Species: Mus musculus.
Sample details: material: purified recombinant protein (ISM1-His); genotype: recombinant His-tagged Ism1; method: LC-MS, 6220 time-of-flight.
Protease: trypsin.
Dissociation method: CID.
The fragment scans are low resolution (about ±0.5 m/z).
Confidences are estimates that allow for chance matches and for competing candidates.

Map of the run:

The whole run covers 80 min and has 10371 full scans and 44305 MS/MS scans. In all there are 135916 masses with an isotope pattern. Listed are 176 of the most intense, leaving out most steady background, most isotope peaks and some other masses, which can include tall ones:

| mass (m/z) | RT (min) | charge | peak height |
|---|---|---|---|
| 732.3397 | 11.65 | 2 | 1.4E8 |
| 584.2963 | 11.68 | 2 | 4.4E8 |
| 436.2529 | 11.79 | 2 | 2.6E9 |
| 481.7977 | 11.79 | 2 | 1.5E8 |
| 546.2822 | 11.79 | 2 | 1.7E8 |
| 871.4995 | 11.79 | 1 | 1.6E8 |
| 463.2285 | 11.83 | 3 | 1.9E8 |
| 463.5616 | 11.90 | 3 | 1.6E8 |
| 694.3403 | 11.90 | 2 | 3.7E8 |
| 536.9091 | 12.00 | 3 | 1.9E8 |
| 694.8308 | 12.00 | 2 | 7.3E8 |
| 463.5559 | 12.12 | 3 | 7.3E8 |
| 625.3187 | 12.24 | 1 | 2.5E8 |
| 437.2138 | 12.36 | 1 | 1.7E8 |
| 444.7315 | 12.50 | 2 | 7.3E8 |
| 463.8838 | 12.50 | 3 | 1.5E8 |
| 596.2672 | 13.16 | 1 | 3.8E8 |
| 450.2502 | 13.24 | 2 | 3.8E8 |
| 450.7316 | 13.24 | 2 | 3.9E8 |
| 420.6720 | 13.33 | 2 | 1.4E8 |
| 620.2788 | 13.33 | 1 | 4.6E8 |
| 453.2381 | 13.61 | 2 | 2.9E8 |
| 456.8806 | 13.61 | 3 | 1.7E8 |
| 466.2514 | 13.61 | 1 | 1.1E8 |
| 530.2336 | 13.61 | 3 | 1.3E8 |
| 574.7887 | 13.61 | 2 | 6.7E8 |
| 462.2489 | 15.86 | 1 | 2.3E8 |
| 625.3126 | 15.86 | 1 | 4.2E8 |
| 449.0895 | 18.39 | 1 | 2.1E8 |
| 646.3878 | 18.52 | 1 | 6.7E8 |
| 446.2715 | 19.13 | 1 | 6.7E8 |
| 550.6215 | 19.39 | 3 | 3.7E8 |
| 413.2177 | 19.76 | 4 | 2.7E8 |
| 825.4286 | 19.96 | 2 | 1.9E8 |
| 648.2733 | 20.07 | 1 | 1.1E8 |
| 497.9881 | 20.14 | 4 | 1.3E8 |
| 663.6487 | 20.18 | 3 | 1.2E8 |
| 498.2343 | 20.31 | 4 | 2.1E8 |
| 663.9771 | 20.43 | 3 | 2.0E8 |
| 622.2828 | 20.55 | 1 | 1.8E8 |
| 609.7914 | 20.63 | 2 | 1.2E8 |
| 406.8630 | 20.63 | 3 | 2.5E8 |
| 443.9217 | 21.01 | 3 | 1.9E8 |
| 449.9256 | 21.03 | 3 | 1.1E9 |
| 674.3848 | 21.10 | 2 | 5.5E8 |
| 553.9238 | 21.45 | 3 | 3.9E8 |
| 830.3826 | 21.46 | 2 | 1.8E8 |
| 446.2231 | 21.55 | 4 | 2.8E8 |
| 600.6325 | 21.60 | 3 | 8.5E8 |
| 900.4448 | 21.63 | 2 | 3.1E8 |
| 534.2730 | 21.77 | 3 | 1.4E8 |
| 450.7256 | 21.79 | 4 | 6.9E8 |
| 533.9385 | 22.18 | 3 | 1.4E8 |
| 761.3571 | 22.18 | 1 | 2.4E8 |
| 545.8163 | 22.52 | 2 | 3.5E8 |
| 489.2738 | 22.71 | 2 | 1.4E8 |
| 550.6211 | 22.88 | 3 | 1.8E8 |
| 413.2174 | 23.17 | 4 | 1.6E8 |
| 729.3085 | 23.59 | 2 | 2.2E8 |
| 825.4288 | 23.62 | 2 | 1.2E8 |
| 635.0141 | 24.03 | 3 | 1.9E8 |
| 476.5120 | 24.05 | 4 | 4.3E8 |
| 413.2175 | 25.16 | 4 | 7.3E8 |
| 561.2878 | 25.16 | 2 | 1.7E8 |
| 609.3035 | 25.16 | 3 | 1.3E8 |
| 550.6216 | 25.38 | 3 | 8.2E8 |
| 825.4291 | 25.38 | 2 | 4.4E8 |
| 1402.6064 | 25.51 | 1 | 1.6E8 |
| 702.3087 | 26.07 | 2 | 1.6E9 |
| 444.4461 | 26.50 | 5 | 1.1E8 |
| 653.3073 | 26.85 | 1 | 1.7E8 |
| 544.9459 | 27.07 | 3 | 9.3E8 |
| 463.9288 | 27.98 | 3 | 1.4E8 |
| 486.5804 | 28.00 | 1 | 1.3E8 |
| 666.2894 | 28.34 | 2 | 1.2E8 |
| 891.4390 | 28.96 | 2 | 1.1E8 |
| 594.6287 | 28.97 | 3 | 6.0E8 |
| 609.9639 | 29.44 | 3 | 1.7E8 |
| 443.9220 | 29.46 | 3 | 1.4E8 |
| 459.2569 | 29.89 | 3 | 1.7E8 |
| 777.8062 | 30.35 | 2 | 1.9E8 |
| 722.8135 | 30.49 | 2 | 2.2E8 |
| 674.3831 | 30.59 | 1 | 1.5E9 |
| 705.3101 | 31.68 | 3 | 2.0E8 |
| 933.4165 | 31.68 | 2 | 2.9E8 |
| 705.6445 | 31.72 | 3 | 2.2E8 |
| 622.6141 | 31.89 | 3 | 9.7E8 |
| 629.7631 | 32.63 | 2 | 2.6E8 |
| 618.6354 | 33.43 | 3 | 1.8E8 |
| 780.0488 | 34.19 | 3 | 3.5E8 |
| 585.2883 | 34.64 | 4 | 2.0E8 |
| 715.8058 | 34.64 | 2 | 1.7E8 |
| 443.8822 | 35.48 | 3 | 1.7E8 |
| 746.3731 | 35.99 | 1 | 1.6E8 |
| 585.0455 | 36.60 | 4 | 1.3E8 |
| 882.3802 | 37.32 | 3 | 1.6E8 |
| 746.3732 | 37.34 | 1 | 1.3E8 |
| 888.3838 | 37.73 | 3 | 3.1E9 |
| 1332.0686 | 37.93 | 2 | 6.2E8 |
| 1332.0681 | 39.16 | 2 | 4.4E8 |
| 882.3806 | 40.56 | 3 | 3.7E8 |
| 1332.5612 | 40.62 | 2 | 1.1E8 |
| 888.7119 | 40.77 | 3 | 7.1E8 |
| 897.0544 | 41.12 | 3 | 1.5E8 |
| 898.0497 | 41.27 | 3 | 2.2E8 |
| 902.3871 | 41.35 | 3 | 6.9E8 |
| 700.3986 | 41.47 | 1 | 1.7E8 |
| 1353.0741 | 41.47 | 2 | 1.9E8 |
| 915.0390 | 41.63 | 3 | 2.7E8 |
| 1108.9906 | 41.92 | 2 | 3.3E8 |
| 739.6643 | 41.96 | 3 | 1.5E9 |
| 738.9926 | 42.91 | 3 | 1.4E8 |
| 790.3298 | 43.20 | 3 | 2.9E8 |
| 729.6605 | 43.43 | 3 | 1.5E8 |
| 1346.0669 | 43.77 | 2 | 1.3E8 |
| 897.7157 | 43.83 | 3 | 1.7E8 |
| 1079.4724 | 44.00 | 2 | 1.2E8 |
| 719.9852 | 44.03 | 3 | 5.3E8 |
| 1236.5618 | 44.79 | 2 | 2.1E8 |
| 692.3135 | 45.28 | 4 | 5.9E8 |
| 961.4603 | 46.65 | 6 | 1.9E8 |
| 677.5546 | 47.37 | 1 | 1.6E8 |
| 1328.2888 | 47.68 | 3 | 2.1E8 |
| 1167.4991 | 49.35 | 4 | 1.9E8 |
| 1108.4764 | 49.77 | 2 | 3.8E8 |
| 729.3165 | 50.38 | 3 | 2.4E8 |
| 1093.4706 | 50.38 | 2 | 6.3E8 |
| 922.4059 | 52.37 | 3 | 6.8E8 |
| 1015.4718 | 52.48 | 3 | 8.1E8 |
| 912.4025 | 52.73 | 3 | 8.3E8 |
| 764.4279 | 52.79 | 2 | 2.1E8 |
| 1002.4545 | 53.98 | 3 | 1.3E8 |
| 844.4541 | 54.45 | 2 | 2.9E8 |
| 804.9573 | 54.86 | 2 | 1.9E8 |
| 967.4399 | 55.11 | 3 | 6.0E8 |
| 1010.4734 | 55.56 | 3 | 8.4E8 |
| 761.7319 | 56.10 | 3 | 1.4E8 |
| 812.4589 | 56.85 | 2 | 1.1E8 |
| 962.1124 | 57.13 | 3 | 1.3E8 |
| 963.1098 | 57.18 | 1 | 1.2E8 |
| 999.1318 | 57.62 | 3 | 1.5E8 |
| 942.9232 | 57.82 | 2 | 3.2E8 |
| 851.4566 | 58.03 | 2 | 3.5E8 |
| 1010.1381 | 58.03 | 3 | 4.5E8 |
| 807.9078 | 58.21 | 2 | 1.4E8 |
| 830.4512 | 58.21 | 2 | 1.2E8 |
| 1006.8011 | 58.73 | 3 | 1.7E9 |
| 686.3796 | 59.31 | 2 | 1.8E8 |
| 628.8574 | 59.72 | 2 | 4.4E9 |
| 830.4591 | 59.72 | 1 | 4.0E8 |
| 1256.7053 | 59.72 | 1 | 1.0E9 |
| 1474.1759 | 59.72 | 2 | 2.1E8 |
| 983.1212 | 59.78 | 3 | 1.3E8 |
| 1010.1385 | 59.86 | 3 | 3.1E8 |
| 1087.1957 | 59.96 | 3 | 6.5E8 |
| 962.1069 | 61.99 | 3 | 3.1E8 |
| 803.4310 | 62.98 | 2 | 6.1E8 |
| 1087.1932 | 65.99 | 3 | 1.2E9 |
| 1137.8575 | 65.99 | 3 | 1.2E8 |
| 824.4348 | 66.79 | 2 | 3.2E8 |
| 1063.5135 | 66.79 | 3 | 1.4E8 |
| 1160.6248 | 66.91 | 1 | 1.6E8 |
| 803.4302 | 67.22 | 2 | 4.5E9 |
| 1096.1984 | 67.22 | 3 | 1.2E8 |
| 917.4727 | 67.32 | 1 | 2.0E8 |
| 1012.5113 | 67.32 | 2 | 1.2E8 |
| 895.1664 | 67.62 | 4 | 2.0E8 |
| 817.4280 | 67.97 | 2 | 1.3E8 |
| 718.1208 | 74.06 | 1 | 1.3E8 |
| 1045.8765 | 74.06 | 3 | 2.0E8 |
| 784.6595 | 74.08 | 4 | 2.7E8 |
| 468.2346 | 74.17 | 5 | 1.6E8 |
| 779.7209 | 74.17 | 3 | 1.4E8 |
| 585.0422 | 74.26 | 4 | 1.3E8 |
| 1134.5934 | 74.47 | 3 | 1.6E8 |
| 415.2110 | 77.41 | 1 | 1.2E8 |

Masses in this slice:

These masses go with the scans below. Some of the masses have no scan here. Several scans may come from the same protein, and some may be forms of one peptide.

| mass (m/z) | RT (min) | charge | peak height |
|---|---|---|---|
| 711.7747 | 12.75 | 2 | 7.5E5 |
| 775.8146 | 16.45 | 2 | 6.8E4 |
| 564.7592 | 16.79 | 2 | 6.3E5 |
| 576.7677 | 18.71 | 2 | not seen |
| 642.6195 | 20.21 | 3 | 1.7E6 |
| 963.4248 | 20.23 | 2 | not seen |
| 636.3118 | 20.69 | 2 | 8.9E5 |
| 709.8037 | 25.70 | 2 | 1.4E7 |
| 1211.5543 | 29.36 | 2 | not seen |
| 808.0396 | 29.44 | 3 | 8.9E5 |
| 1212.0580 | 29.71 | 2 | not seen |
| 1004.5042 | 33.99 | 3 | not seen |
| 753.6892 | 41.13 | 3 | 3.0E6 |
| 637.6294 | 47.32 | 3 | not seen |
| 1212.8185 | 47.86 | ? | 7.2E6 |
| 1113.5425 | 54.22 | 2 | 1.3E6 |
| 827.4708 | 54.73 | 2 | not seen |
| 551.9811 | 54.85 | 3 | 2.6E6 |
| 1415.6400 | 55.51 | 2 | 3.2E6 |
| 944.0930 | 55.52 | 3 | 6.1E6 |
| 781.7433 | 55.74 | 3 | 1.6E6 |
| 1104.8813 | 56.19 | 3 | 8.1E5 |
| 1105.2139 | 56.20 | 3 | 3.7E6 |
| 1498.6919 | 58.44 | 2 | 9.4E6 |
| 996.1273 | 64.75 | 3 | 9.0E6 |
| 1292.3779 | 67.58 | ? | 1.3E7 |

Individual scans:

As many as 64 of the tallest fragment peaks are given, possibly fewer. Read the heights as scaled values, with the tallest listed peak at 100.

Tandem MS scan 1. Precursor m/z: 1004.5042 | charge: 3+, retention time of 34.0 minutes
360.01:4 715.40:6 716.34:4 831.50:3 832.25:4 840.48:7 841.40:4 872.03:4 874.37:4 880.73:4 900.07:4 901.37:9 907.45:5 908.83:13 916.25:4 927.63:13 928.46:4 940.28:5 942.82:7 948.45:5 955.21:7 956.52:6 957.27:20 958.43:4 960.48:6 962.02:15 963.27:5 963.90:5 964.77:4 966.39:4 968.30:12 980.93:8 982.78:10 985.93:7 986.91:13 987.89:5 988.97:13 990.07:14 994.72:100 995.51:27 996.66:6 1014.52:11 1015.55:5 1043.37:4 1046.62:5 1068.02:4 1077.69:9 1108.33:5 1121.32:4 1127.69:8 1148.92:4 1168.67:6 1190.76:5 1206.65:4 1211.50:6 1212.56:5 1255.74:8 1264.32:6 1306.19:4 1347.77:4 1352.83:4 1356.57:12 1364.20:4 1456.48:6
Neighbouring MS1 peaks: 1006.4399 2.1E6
Ranking:
  GGEQINKIQQDSGC[+71.0371]KVQISPDSGGLPER: 90%
Fragment ions:
* 715.40 = y7
* 840.48 = b8
* 841.40 = b8 iso1
* 901.37 = y17(2+)
* 927.63 = y9
* 928.46 = y9 iso1
* 968.30 = b9
* 1014.52 = y10
* 1015.55 = y10 iso1
* 1043.37 = b19(2+)
* 1077.69 = y20-H2O(2+)
* 1127.69 = y11
* 1255.74 = y12
* 1264.32 = y23(2+)
* 1306.19 = b25(2+)

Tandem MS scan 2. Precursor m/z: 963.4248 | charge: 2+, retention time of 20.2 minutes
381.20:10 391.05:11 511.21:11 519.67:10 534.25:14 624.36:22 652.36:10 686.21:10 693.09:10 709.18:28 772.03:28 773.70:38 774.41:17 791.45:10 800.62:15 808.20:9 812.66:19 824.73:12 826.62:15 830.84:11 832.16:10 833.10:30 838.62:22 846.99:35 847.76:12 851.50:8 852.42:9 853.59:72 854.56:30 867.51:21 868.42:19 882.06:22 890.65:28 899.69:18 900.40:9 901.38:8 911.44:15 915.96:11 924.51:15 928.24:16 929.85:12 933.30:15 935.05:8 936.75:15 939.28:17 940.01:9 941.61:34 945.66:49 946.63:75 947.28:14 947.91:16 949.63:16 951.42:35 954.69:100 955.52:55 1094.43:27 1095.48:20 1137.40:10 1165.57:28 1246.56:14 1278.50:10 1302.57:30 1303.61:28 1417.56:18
Ranking:
  TFREEQC[+71.0371]EAHNEFSK: 90%
Fragment ions:
* 381.20 = y3
* 534.25 = b4
* 624.36 = y5
* 773.70 = b12(2+)
* 774.41 = b6-NH3
* 791.45 = b6
* 846.99 = b13(2+)
* 954.69 = precursor-H2O(2+)
* 1094.43 = b8
* 1095.48 = b8 iso1
* 1165.57 = b9
* 1246.56 = y10-NH3
* 1302.57 = b10
* 1303.61 = b10 iso1

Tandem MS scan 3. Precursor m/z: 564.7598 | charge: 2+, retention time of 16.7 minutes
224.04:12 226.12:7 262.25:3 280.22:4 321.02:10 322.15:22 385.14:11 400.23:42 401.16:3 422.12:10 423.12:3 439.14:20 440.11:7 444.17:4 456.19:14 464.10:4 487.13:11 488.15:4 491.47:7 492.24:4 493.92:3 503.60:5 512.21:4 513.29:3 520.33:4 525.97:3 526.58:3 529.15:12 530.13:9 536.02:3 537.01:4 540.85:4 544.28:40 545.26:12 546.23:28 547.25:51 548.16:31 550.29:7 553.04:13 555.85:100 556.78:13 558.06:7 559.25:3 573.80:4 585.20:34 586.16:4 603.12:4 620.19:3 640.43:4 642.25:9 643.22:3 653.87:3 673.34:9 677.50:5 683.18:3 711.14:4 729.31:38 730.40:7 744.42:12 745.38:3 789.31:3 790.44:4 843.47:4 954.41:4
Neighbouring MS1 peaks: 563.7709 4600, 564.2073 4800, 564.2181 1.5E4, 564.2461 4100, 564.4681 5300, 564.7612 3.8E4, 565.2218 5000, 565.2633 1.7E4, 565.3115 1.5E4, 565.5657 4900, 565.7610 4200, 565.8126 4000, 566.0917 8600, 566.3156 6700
Ranking:
  [-17.0265]-QC[+71.0371]VAEGSPQR: 90%
Fragment ions:
* 385.14 = b3
* 400.23 = y3
* 401.16 = y3 iso1
* 422.12 = y8(2+)
* 439.14 = b4-NH3
* 440.11 = b4-NH3 iso1
* 456.19 = b4
* 487.13 = y4
* 488.15 = y4 iso1
* 544.28 = y5
* 545.26 = y5 iso1
* 555.85 = precursor-H2O(2+)
* 585.20 = b5
* 586.16 = b5 iso1
* 642.25 = b6
* 643.22 = b6 iso1
* 673.34 = y6
* 729.31 = b7
* 730.40 = b7 iso1
* 744.42 = y7
* 745.38 = y7 iso1
* 843.47 = y8
* 954.41 = b9

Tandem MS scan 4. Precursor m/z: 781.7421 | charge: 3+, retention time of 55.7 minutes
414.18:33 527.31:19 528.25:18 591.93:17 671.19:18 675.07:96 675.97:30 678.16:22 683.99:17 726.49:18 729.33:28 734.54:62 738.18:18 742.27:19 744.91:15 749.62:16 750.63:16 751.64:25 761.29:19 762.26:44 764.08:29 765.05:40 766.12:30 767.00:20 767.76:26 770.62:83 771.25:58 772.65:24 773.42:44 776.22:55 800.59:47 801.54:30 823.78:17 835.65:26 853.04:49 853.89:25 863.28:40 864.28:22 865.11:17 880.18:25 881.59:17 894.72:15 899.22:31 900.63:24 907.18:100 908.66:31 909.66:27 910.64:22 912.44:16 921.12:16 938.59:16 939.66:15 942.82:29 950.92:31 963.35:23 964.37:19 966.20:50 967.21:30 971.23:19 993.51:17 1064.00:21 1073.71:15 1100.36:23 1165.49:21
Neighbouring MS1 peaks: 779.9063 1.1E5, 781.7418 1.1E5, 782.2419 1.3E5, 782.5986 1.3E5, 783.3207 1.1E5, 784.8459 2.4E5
Ranking: not identified

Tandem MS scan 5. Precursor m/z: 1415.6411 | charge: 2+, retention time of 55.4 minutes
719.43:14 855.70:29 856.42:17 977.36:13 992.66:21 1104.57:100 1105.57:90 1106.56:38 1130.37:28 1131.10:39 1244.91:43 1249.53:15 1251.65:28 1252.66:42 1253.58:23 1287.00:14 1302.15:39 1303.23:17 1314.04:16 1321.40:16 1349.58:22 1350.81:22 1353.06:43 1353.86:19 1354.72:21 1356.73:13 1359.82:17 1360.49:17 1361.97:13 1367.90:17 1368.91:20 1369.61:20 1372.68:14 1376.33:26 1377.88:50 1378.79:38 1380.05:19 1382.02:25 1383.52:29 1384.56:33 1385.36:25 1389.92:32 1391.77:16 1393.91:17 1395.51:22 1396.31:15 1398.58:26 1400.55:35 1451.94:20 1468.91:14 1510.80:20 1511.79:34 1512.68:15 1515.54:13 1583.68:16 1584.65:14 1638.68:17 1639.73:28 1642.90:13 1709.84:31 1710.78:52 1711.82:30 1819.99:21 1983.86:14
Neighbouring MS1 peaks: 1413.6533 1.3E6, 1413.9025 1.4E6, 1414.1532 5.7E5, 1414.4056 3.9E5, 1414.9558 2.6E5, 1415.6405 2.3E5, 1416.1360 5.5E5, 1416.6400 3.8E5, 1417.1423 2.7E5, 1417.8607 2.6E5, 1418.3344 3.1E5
Ranking:
  [+42.0106]-ADDLDFETGDAGASATFPMQC[+71.0371]SALRK: 90%
Fragment ions:
* 719.43 = b6
* 855.70 = y16(2+)
* 1104.57 = y9
* 1130.37 = y21(2+)
* 1249.53 = b12
* 1251.65 = y10
* 1510.80 = y13
* 1638.68 = y15
* 1709.84 = y16

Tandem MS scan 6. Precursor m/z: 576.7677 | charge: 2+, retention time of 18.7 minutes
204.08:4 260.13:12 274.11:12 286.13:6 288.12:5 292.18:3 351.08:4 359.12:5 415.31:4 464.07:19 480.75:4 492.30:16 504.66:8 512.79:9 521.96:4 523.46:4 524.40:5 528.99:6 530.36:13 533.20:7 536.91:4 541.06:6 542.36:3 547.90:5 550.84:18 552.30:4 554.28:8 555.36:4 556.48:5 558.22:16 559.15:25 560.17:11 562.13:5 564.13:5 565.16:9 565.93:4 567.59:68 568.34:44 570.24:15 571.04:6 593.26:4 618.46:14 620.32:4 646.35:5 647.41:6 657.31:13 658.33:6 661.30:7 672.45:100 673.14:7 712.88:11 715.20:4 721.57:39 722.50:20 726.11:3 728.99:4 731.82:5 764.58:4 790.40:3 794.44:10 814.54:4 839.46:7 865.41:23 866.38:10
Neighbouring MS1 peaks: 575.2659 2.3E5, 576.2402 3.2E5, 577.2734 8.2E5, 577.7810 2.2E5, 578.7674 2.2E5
Ranking:
  C[+71.0371]IAC[+71.0371]QPGYR: 90%
Fragment ions:
* 260.13 = a2
* 288.12 = b2
* 359.12 = b3
* 492.30 = y4
* 533.20 = b4
* 567.59 = precursor-H2O(2+)
* 620.32 = y5
* 661.30 = b5
* 794.44 = y6
* 865.41 = y7
* 866.38 = y7 iso1

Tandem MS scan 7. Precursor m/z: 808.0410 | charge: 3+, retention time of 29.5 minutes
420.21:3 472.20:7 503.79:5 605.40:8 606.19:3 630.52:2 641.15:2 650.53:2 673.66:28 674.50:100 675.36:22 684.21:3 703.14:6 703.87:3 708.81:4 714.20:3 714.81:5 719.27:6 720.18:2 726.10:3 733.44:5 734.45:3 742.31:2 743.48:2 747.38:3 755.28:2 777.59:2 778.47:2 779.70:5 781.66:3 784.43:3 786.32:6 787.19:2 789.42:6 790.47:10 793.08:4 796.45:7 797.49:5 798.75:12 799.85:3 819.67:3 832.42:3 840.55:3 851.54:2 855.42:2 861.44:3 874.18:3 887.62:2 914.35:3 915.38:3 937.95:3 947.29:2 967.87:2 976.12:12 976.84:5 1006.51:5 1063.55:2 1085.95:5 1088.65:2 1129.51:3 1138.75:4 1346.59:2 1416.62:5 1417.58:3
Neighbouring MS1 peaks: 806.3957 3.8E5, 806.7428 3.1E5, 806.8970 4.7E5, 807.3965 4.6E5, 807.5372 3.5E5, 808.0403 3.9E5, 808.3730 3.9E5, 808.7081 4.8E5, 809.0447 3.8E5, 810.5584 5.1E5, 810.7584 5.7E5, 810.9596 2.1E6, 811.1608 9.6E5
Ranking:
  VVDGTPC[+71.0371]SPDSTSVC[+71.0371]VQGQC[+71.0371]VK: 90%
Fragment ions:
* 420.21 = y3
* 472.20 = b5
* 605.40 = y5
* 733.44 = y6
* 734.45 = y6 iso1
* 743.48 = b7
* 832.42 = y7
* 840.55 = y15(2+)
* 937.95 = b18(2+)
* 976.12 = y17(2+)
* 1006.51 = y8
* 1129.51 = b11
* 1416.62 = b14
* 1417.58 = b14 iso1

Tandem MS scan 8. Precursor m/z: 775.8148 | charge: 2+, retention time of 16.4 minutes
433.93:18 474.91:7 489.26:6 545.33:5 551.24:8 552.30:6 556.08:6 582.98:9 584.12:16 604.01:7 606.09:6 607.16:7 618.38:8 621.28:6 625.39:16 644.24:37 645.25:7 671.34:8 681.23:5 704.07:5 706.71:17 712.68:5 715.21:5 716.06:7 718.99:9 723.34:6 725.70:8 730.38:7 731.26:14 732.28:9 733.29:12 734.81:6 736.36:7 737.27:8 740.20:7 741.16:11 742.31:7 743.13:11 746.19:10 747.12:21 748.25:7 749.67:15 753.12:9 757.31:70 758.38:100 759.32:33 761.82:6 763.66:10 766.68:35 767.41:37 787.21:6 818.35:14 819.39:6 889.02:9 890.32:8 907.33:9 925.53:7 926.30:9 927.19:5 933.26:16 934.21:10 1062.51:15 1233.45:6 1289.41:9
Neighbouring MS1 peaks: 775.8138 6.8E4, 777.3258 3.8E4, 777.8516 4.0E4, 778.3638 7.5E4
Ranking:
  SC[+71.0371]NIEDC[+71.0371]PDNNGK: 90%
Fragment ions:
* 489.26 = b4
* 618.38 = b5
* 644.24 = y6
* 715.21 = b6-H2O
* 733.29 = b6
* 766.68 = precursor-H2O(2+)
* 818.35 = y7
* 819.39 = y7 iso1
* 890.32 = b7-NH3
* 907.33 = b7
* 933.26 = y8
* 934.21 = y8 iso1
* 1062.51 = y9
* 1233.45 = b10
* 1289.41 = y11

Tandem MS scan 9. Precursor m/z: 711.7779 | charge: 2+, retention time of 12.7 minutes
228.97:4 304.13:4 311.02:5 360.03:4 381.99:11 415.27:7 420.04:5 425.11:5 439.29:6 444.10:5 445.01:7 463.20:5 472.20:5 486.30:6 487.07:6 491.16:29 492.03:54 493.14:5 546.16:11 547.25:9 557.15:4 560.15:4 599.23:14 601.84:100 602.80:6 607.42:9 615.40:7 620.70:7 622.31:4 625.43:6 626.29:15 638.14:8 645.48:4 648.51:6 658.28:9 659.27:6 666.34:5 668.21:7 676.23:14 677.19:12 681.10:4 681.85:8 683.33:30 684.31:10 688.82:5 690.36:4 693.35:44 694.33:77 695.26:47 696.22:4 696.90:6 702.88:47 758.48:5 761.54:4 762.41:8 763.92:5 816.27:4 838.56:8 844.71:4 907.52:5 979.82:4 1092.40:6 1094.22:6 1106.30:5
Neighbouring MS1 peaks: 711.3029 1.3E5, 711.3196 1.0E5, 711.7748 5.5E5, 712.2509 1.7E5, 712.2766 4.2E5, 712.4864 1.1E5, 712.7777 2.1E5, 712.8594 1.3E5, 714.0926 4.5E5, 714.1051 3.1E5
Ranking: unidentified

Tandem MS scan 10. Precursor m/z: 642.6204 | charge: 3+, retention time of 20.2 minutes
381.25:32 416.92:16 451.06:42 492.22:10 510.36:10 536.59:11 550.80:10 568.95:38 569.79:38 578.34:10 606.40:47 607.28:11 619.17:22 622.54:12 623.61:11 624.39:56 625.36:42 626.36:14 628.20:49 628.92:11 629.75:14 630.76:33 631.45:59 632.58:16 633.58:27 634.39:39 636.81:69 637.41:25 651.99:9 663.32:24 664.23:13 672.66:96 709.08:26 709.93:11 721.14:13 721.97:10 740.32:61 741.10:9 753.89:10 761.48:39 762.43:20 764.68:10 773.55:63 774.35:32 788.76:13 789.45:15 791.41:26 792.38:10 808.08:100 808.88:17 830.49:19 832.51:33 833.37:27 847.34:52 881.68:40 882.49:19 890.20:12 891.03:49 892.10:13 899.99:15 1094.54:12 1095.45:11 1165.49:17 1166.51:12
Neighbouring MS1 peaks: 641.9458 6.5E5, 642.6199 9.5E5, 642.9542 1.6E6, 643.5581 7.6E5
Same neutral mass as scan 2, in a different charge state and at about the same time. Recurring here: that scan's b6, b8, b9, b12(2+), b13(2+), y3 and y5.
Ranking:
  TFREEQC[+71.0371]EAHNEFSK: 90%
Fragment ions:
* 381.25 = y3
* 416.92 = y7(2+)
* 510.36 = y4
* 624.39 = y5
* 636.81 = precursor-H2O(3+)
* 651.99 = b10(2+)
* 663.32 = b5
* 664.23 = b5 iso1
* 709.08 = b11(2+)
* 761.48 = y6
* 762.43 = y6 iso1
* 773.55 = b12(2+)
* 791.41 = b6
* 792.38 = b6 iso1
* 832.51 = y7
* 847.34 = b13(2+)
* 1094.54 = b8
* 1095.45 = b8 iso1
* 1165.49 = b9
* 1166.51 = b9 iso1

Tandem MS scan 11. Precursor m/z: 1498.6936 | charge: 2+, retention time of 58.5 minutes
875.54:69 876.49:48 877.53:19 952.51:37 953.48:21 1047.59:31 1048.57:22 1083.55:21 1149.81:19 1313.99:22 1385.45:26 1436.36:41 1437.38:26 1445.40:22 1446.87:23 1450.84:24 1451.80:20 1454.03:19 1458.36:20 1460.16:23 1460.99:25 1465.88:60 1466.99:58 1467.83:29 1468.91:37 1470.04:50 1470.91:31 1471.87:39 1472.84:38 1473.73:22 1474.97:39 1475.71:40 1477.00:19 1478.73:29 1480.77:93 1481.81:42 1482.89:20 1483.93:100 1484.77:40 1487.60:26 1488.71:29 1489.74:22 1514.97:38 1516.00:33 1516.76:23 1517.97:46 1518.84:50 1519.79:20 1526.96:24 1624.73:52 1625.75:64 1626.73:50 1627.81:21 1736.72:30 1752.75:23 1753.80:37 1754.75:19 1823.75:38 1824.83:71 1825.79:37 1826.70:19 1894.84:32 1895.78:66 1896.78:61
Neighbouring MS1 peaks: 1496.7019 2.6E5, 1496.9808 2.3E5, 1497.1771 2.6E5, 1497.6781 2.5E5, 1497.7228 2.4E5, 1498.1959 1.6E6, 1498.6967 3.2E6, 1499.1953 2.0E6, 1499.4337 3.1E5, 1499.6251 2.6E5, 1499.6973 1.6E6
Ranking: unidentified

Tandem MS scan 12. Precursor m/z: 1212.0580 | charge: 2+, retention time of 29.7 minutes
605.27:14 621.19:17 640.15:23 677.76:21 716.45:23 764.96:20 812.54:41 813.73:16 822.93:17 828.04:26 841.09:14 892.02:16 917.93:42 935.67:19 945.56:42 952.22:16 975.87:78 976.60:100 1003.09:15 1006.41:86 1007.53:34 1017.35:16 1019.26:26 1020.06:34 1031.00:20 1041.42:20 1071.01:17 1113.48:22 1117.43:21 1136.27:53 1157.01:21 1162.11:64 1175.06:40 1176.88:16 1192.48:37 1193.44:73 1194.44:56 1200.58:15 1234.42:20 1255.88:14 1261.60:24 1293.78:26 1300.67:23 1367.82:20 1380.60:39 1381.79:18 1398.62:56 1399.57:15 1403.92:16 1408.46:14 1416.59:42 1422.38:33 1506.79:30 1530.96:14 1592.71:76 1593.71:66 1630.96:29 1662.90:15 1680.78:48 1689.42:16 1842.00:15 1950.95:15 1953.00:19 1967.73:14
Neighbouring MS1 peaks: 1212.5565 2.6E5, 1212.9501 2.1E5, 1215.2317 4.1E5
Ranking:
  VVDGTPC[+71.0371]SPDSTSVC[+71.0371]VQGQC[+71.0371]VK as its M+1 isotope: 90%
Fragment ions:
* 605.27 = y5
* 975.87 = y17(2+)
* 1006.41 = y8
* 1007.53 = y8 iso1
* 1162.11 = y21(2+)
* 1192.48 = y10
* 1380.60 = y12
* 1381.79 = y12 iso1
* 1398.62 = b14-H2O
* 1399.57 = b14-H2O iso1
* 1416.59 = b14
* 1592.71 = y14
* 1593.71 = y14 iso1
* 1950.95 = y17

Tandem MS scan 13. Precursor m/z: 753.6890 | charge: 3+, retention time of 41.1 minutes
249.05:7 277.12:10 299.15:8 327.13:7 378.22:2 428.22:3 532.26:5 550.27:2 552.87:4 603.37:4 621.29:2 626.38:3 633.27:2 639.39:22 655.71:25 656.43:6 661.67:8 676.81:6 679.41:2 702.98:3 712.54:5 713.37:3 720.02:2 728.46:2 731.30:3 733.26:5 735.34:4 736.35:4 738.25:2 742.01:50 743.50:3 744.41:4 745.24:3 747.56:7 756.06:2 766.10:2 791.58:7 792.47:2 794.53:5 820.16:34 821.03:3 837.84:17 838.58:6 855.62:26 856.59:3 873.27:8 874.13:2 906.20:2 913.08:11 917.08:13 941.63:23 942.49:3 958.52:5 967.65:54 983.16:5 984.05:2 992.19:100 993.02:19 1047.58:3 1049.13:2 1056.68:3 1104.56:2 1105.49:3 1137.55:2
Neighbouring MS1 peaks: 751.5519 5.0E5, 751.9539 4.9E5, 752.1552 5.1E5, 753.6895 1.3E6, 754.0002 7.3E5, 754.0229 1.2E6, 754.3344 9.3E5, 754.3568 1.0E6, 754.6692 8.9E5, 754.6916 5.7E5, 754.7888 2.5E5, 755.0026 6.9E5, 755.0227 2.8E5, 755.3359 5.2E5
Ranking:
  FETGDAGASATFPMQC[+71.0371]SALRK: 90%
Fragment ions:
* 249.05 = a2
* 277.12 = b2
* 378.22 = b3
* 532.26 = b5-H2O
* 550.27 = b5
* 621.29 = b6
* 626.38 = y10(2+)
* 655.71 = y19-H2O(3+)
* 676.81 = y11(2+)
* 712.54 = y12(2+)
* 791.58 = y14(2+)
* 820.16 = y15(2+)
* 855.62 = y16(2+)
* 913.08 = y17(2+)
* 941.63 = y18(2+)
* 992.19 = y19(2+)
* 1056.68 = y20(2+)
* 1104.56 = y9

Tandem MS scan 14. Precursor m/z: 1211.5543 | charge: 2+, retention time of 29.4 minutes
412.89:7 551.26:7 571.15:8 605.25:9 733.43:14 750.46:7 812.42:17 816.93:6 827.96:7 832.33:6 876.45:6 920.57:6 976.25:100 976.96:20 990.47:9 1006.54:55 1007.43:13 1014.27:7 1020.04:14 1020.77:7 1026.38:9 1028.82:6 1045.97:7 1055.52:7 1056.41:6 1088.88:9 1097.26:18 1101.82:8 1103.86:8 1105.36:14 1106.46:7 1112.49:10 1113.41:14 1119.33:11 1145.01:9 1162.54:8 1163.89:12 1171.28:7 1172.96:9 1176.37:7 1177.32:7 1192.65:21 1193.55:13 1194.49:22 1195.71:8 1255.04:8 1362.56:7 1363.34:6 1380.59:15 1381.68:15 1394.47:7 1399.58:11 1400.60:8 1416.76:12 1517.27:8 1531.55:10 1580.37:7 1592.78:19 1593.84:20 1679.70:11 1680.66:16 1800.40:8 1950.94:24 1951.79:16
The same neutral mass as scan 7, in a different charge state and at about the same time. Shared peaks include scan 7's b14, y5, y6, y8 and y17(2+).
Ranking:
  VVDGTPC[+71.0371]SPDSTSVC[+71.0371]VQGQC[+71.0371]VK: 90%
Fragment ions:
* 551.26 = b6-H2O
* 605.25 = y5
* 733.43 = y6
* 812.42 = b8-H2O
* 976.25 = y17(2+)
* 1006.54 = y8
* 1007.43 = y8 iso1
* 1026.38 = y18(2+)
* 1112.49 = y20(2+) or b11-NH3
* 1192.65 = y10
* 1193.55 = y10 iso1
* 1362.56 = y12-H2O
* 1380.59 = y12
* 1381.68 = y12 iso1
* 1416.76 = b14
* 1592.78 = y14
* 1593.84 = y14 iso1
* 1679.70 = y15
* 1950.94 = y17
* 1951.79 = y17 iso1

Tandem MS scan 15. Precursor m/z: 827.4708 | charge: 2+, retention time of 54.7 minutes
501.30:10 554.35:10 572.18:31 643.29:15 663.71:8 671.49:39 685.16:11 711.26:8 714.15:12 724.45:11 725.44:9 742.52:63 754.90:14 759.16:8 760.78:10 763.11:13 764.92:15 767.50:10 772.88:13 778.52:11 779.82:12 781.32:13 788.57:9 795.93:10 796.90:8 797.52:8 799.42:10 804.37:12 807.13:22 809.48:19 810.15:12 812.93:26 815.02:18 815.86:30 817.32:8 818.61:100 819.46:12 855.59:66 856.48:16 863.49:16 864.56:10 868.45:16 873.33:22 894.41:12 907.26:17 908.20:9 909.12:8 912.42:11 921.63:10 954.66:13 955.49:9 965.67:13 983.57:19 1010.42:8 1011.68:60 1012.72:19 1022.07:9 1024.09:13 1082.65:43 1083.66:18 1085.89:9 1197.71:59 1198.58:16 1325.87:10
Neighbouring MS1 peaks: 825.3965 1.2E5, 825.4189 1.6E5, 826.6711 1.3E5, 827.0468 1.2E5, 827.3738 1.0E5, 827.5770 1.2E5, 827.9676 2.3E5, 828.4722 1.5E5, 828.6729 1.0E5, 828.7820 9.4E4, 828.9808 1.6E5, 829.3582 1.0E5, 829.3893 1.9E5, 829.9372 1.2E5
Ranking:
  (+27.99)-QATKDAGVIAGLNVLR: 75%
  anything else: 25%
Fragment ions:
* 501.30 = y4
* 554.35 = b5-H2O
* 572.18 = b5
* 643.29 = b6
* 671.49 = y6
* 714.15 = y14(2+)
* 724.45 = y7-H2O
* 742.52 = y7
* 799.42 = b8
* 818.61 = precursor-H2O(2+)
* 855.59 = y8
* 856.48 = y8 iso1
* 954.66 = y9
* 955.49 = y9 iso1
* 983.57 = b10
* 1011.68 = y10
* 1012.72 = y10 iso1
* 1082.65 = y11
* 1083.66 = y11 iso1
* 1197.71 = y12
* 1198.58 = y12 iso1
* 1325.87 = y13

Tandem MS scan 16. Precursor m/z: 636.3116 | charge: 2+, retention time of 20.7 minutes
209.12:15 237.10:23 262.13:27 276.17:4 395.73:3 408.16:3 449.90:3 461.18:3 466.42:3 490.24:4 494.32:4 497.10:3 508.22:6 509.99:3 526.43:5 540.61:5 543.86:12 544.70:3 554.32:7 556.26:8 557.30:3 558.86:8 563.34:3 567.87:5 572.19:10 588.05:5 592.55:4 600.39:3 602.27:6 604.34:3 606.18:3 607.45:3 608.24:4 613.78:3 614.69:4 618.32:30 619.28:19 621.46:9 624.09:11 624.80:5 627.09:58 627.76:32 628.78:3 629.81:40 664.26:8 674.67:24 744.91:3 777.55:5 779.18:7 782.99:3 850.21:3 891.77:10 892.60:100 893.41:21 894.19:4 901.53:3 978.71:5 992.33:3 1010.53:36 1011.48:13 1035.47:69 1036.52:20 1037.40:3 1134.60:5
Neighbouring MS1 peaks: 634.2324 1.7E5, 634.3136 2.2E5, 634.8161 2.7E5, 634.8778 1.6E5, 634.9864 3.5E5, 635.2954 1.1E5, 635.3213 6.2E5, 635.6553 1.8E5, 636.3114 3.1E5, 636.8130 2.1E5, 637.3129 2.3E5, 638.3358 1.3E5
Ranking:
  HVGSNLC[+71.0371]LDSR: 90%
Fragment ions:
* 209.12 = a2
* 237.10 = b2
* 262.13 = y2
* 276.17 = b3-H2O
* 490.24 = y4
* 567.87 = y10(2+)
* 608.24 = b6
* 627.09 = precursor-H2O(2+)
* 664.26 = y5
* 1010.53 = b9
* 1011.48 = b9 iso1
* 1035.47 = y9
* 1036.52 = y9 iso1
* 1134.60 = y10

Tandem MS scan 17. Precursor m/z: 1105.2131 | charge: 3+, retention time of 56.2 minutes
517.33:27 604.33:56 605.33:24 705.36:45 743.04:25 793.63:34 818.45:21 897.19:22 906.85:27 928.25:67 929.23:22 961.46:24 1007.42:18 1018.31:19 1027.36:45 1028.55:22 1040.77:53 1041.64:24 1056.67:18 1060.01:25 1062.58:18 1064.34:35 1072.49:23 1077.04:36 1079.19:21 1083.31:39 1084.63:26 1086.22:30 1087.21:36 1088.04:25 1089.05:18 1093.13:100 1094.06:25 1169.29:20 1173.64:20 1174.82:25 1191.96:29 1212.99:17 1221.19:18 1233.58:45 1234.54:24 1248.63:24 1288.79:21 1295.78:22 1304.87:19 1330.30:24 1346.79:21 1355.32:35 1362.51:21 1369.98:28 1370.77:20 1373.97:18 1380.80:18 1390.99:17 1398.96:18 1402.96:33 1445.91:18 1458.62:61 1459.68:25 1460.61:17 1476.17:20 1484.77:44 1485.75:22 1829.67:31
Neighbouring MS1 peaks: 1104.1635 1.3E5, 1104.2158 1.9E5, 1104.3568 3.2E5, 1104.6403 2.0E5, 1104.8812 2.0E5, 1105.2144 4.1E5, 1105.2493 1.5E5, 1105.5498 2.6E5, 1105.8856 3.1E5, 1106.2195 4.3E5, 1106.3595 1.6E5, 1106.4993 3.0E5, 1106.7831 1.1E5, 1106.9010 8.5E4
Ranking:
  FGAMGGGGPSAAGGGTPQPTATPTLNQLLTSPSSAR as its M+1 isotope: 80%
  FGAMGGGGPSAAGGGTPQ(+0.98)PTATPTLNQLLTSPSSAR: 5%
  anything else: 15%
Fragment ions, taking the likeliest candidate:
* 517.33 = y5
* 604.33 = y6
* 605.33 = y6 iso1
* 705.36 = y7
* 743.04 = y14(2+)
* 793.63 = y15(2+)
* 818.45 = y8
* 928.25 = y18(2+)
* 961.46 = b12
* 1018.31 = b13
* 1040.77 = y20(2+)
* 1173.64 = y11
* 1191.96 = b27(2+)
* 1233.58 = b16
* 1234.54 = b16 iso1
* 1295.78 = b29-H2O(2+)
* 1304.87 = b29(2+)
* 1355.32 = b30(2+)
* 1398.96 = b31(2+)
* 1458.62 = b18
* 1459.68 = b18 iso1
* 1484.77 = y14
* 1485.75 = y14 iso1

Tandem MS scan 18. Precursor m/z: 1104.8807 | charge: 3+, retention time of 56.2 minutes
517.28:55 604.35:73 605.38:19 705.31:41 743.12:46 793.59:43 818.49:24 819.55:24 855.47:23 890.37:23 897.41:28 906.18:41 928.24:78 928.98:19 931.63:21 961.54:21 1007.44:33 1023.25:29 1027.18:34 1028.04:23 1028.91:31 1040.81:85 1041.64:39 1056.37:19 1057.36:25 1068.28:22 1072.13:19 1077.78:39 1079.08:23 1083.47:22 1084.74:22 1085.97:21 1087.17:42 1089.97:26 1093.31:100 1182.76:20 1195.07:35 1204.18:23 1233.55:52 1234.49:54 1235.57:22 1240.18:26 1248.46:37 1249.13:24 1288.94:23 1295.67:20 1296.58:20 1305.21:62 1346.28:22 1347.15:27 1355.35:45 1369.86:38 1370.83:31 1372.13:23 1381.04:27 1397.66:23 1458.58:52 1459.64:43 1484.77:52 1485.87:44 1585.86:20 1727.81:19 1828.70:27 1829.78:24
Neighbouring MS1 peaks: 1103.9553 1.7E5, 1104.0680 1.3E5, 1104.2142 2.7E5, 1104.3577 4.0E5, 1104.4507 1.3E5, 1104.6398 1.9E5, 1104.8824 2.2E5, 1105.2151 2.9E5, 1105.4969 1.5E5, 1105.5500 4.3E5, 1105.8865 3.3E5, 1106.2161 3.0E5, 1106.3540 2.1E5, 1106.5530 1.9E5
Ranking:
  FGAMGGGGPSAAGGGTPQPTATPTLNQLLTSPSSAR: 90%
Fragment ions:
* 517.28 = y5
* 604.35 = y6
* 605.38 = y6 iso1
* 705.31 = y7
* 743.12 = y14(2+)
* 793.59 = y15(2+)
* 818.49 = y8
* 855.47 = b21-H2O(2+)
* 890.37 = b11
* 906.18 = b22-H2O(2+)
* 928.24 = y18(2+)
* 931.63 = y9
* 961.54 = b12
* 1040.81 = y20(2+)
* 1057.36 = b14-H2O
* 1182.76 = b27-H2O(2+)
* 1233.55 = b16
* 1248.46 = b28(2+)
* 1295.67 = b29-H2O(2+)
* 1346.28 = b30-H2O(2+)
* 1355.35 = b30(2+)
* 1458.58 = b18
* 1459.64 = b18 iso1
* 1484.77 = y14
* 1485.87 = y14 iso1
* 1585.86 = y15
* 1727.81 = b21
* 1828.70 = b22
* 1829.78 = b22 iso1

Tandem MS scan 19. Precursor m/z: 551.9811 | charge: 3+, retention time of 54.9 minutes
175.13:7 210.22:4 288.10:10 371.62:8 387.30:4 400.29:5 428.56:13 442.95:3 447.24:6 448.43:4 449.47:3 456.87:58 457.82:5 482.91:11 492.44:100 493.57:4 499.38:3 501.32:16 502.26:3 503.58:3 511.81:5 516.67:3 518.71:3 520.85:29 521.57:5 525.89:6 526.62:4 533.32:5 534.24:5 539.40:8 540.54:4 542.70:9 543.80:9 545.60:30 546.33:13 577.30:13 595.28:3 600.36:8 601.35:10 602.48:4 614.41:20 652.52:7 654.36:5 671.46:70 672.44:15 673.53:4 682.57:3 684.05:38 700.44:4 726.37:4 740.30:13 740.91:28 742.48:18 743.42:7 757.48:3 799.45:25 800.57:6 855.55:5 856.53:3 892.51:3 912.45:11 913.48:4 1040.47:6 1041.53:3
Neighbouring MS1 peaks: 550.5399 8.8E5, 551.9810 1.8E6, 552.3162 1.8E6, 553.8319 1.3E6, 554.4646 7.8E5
Ranking:
  (+27.99)-QATKDAGVIAGLNVLR: 60%
  anything else: 40%
Fragment ions:
* 175.13 = y1
* 288.10 = y2
* 387.30 = y3
* 400.29 = b8(2+)
* 428.56 = y8(2+)
* 456.87 = b9(2+)
* 492.44 = b10(2+)
* 501.32 = y4
* 502.26 = y4 iso1
* 520.85 = b11(2+)
* 546.33 = precursor-H2O(3+)
* 577.30 = b12(2+)
* 614.41 = y5
* 671.46 = y6
* 672.44 = y6 iso1
* 684.05 = b14(2+)
* 700.44 = b7
* 740.30 = b15(2+) or y15-H2O(2+)
* 742.48 = y7
* 743.42 = y7 iso1
* 799.45 = b8
* 800.57 = b8 iso1
* 855.55 = y8
* 856.53 = y8 iso1
* 912.45 = b9
* 913.48 = b9 iso1
* 1040.47 = b11
* 1041.53 = b11 iso1

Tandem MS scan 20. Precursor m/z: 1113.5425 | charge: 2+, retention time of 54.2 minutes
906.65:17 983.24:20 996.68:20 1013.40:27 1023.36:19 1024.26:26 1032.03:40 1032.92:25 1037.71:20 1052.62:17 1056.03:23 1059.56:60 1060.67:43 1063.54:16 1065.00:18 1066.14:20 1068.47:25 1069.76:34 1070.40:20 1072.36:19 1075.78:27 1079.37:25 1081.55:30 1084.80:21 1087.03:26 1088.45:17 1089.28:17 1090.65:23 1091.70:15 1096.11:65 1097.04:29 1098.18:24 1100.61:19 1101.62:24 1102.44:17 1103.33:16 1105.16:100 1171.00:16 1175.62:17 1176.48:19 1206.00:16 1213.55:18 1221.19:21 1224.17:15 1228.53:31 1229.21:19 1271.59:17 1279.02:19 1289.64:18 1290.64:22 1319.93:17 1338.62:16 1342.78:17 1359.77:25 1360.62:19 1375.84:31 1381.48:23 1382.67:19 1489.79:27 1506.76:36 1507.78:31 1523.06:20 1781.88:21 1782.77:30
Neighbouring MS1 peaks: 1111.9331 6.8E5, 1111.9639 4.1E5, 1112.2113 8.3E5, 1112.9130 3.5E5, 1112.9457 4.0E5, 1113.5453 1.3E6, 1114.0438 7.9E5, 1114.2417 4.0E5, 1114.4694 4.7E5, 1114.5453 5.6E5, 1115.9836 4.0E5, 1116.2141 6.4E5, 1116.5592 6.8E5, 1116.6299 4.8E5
Ranking:
  SNGAYNIFANDRESIENLAK: 90%
Fragment ions:
* 1052.62 = b10
* 1059.56 = y9
* 1060.67 = y9 iso1
* 1271.59 = y11-NH3
* 1359.77 = y12
* 1360.62 = y12 iso1
* 1506.76 = y13
* 1507.78 = y13 iso1
* 1781.88 = b16

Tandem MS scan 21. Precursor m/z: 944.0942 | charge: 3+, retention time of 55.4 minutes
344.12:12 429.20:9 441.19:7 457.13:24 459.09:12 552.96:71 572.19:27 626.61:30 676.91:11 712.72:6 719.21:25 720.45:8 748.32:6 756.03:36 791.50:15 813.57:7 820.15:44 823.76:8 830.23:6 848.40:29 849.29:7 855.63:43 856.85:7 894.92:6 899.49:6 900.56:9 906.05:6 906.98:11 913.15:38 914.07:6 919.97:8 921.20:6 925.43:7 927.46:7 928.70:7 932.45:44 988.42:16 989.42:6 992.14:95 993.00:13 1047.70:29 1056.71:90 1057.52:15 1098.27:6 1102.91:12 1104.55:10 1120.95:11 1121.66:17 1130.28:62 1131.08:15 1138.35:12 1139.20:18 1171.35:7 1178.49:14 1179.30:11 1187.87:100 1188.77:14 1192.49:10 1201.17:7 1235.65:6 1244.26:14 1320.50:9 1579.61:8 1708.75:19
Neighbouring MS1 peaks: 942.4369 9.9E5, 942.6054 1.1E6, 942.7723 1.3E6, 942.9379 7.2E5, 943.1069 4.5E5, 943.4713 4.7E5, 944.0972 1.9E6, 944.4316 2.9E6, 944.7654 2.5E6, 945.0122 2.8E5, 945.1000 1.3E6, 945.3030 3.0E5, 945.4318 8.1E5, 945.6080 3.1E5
The same neutral mass as scan 5, in a different charge state and at about the same time. Recurring here: that scan's b6, y9, y16(2+) and y21(2+).
Ranking:
  [+42.0106]-ADDLDFETGDAGASATFPMQC[+71.0371]SALRK: 90%
Fragment ions:
* 344.12 = b3
* 429.20 = a4
* 457.13 = b4
* 552.96 = y9(2+)
* 572.19 = b5
* 626.61 = y10(2+)
* 676.91 = y11(2+)
* 719.21 = b6
* 748.32 = y6
* 756.03 = y13(2+)
* 791.50 = y14(2+)
* 820.15 = y15(2+)
* 830.23 = b7-H2O
* 848.40 = b7
* 849.29 = b7 iso1
* 855.63 = y16(2+)
* 913.15 = y17(2+)
* 932.45 = y18-H2O(2+)
* 988.42 = b9-H2O
* 992.14 = y19(2+)
* 1047.70 = y20-H2O(2+)
* 1056.71 = y20(2+)
* 1104.55 = y9
* 1130.28 = y21(2+)
* 1178.49 = y22-H2O(2+)
* 1187.87 = y22(2+)
* 1192.49 = b11
* 1244.26 = y23(2+)
* 1320.50 = b13
* 1579.61 = b16
* 1708.75 = b17-H2O

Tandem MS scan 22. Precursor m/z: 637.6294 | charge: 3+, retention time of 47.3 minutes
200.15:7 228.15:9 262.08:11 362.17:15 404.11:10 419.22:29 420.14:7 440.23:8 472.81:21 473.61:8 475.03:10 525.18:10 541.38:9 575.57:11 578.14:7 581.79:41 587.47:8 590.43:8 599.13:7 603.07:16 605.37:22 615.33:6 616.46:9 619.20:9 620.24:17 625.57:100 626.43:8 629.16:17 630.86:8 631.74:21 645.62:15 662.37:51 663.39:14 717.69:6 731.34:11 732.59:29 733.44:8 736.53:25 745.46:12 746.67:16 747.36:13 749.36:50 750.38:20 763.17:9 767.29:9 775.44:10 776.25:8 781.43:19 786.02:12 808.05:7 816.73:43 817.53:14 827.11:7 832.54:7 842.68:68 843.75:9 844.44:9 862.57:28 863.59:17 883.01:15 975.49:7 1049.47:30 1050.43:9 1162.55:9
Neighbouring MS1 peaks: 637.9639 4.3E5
Ranking:
  SC[+71.0371]AAAGTEC[+71.0371]LISGWGNTK: 90%
Fragment ions:
* 262.08 = b2
* 362.17 = y3
* 404.11 = b4
* 419.22 = y4
* 420.14 = y4 iso1
* 525.18 = b10(2+)
* 575.57 = y10(2+)
* 581.79 = b11(2+)
* 587.47 = y5-H2O
* 605.37 = y5
* 615.33 = b7-H2O
* 616.46 = b12-H2O(2+)
* 625.57 = b12(2+)
* 630.86 = y11-H2O(2+)
* 631.74 = precursor-H2O(3+)
* 662.37 = y6
* 663.39 = y6 iso1
* 731.34 = y7-H2O
* 749.36 = y7
* 750.38 = y7 iso1
* 775.44 = b15(2+)
* 832.54 = b16(2+)
* 844.44 = y8-H2O
* 862.57 = y8
* 863.59 = y8 iso1
* 883.01 = b17(2+)
* 975.49 = y9
* 1049.47 = b10
* 1050.43 = b10 iso1
* 1162.55 = b11

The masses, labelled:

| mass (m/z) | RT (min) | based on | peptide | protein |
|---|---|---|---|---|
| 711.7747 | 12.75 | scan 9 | unlabelled | - |
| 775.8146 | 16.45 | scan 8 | SC[+71.0371]NIEDC[+71.0371]PDNNGK | Adamts1 |
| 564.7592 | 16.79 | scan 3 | [-17.0265]-QC[+71.0371]VAEGSPQR | Nid1 |
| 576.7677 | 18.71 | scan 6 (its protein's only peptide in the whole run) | C[+71.0371]IAC[+71.0371]QPGYR | Ltbp3 (rests on one peptide) |
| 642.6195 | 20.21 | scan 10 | TFREEQC[+71.0371]EAHNEFSK | Adamts1 |
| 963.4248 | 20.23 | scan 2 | TFREEQC[+71.0371]EAHNEFSK | Adamts1 |
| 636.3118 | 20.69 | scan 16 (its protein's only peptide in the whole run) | HVGSNLC[+71.0371]LDSR | Galnt2 (rests on one peptide) |
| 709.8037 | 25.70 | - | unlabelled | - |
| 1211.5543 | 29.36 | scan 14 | VVDGTPC[+71.0371]SPDSTSVC[+71.0371]VQGQC[+71.0371]VK | Adamts1 |
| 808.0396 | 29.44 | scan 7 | VVDGTPC[+71.0371]SPDSTSVC[+71.0371]VQGQC[+71.0371]VK | Adamts1 |
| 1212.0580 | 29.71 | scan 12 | VVDGTPC[+71.0371]SPDSTSVC[+71.0371]VQGQC[+71.0371]VK as its M+1 isotope | Adamts1 |
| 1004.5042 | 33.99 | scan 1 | GGEQINKIQQDSGC[+71.0371]KVQISPDSGGLPER | Khsrp |
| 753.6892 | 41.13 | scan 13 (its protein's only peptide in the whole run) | FETGDAGASATFPMQC[+71.0371]SALRK | Eif5a (rests on one peptide) |
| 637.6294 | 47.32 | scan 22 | SC[+71.0371]AAAGTEC[+71.0371]LISGWGNTK | Trypsin (P00761) of Sus scrofa, a contaminant |
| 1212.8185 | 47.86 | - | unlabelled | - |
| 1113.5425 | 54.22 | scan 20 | SNGAYNIFANDRESIENLAK | Nid1 |
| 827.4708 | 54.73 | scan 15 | (+27.99)-QATKDAGVIAGLNVLR (uncertain) | Hspa1a (or a close relative), if the peptide is right |
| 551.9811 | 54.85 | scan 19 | (+27.99)-QATKDAGVIAGLNVLR (uncertain) | Hspa1a (or a close relative), if the peptide is right |
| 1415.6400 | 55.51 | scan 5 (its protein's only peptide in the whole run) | [+42.0106]-ADDLDFETGDAGASATFPMQC[+71.0371]SALRK | Eif5a (rests on one peptide) |
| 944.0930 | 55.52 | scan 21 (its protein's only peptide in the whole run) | [+42.0106]-ADDLDFETGDAGASATFPMQC[+71.0371]SALRK | Eif5a (rests on one peptide) |
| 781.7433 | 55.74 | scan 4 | unlabelled | - |
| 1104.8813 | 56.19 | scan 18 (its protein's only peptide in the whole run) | FGAMGGGGPSAAGGGTPQPTATPTLNQLLTSPSSAR | Arid1a (rests on one peptide) |
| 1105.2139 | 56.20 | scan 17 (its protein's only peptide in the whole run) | FGAMGGGGPSAAGGGTPQPTATPTLNQLLTSPSSAR as its M+1 isotope (uncertain) | Arid1a (rests on one peptide) |
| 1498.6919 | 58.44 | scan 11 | unlabelled | - |
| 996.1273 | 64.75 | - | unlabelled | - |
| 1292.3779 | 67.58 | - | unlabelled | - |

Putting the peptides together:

- Scans 2, 7, 8, 10, 12 and 14: 3 peptides of A disintegrin and metalloproteinase with thrombospondin motifs 1 (Adamts1, P97857). These scans cover residues 608-635 and 678-699 of its 968 residues.
- Scans 3 and 20: 2 peptides of Nidogen-1 (Nid1, P10493). These scans cover residues 232-251 and 422-431 of its 1245 residues.
- Scans 5, 13 and 21: 2 peptides of Eukaryotic translation initiation factor 5A-1 (Eif5a, P63242). These scans cover residues 2-27 of its 154 residues.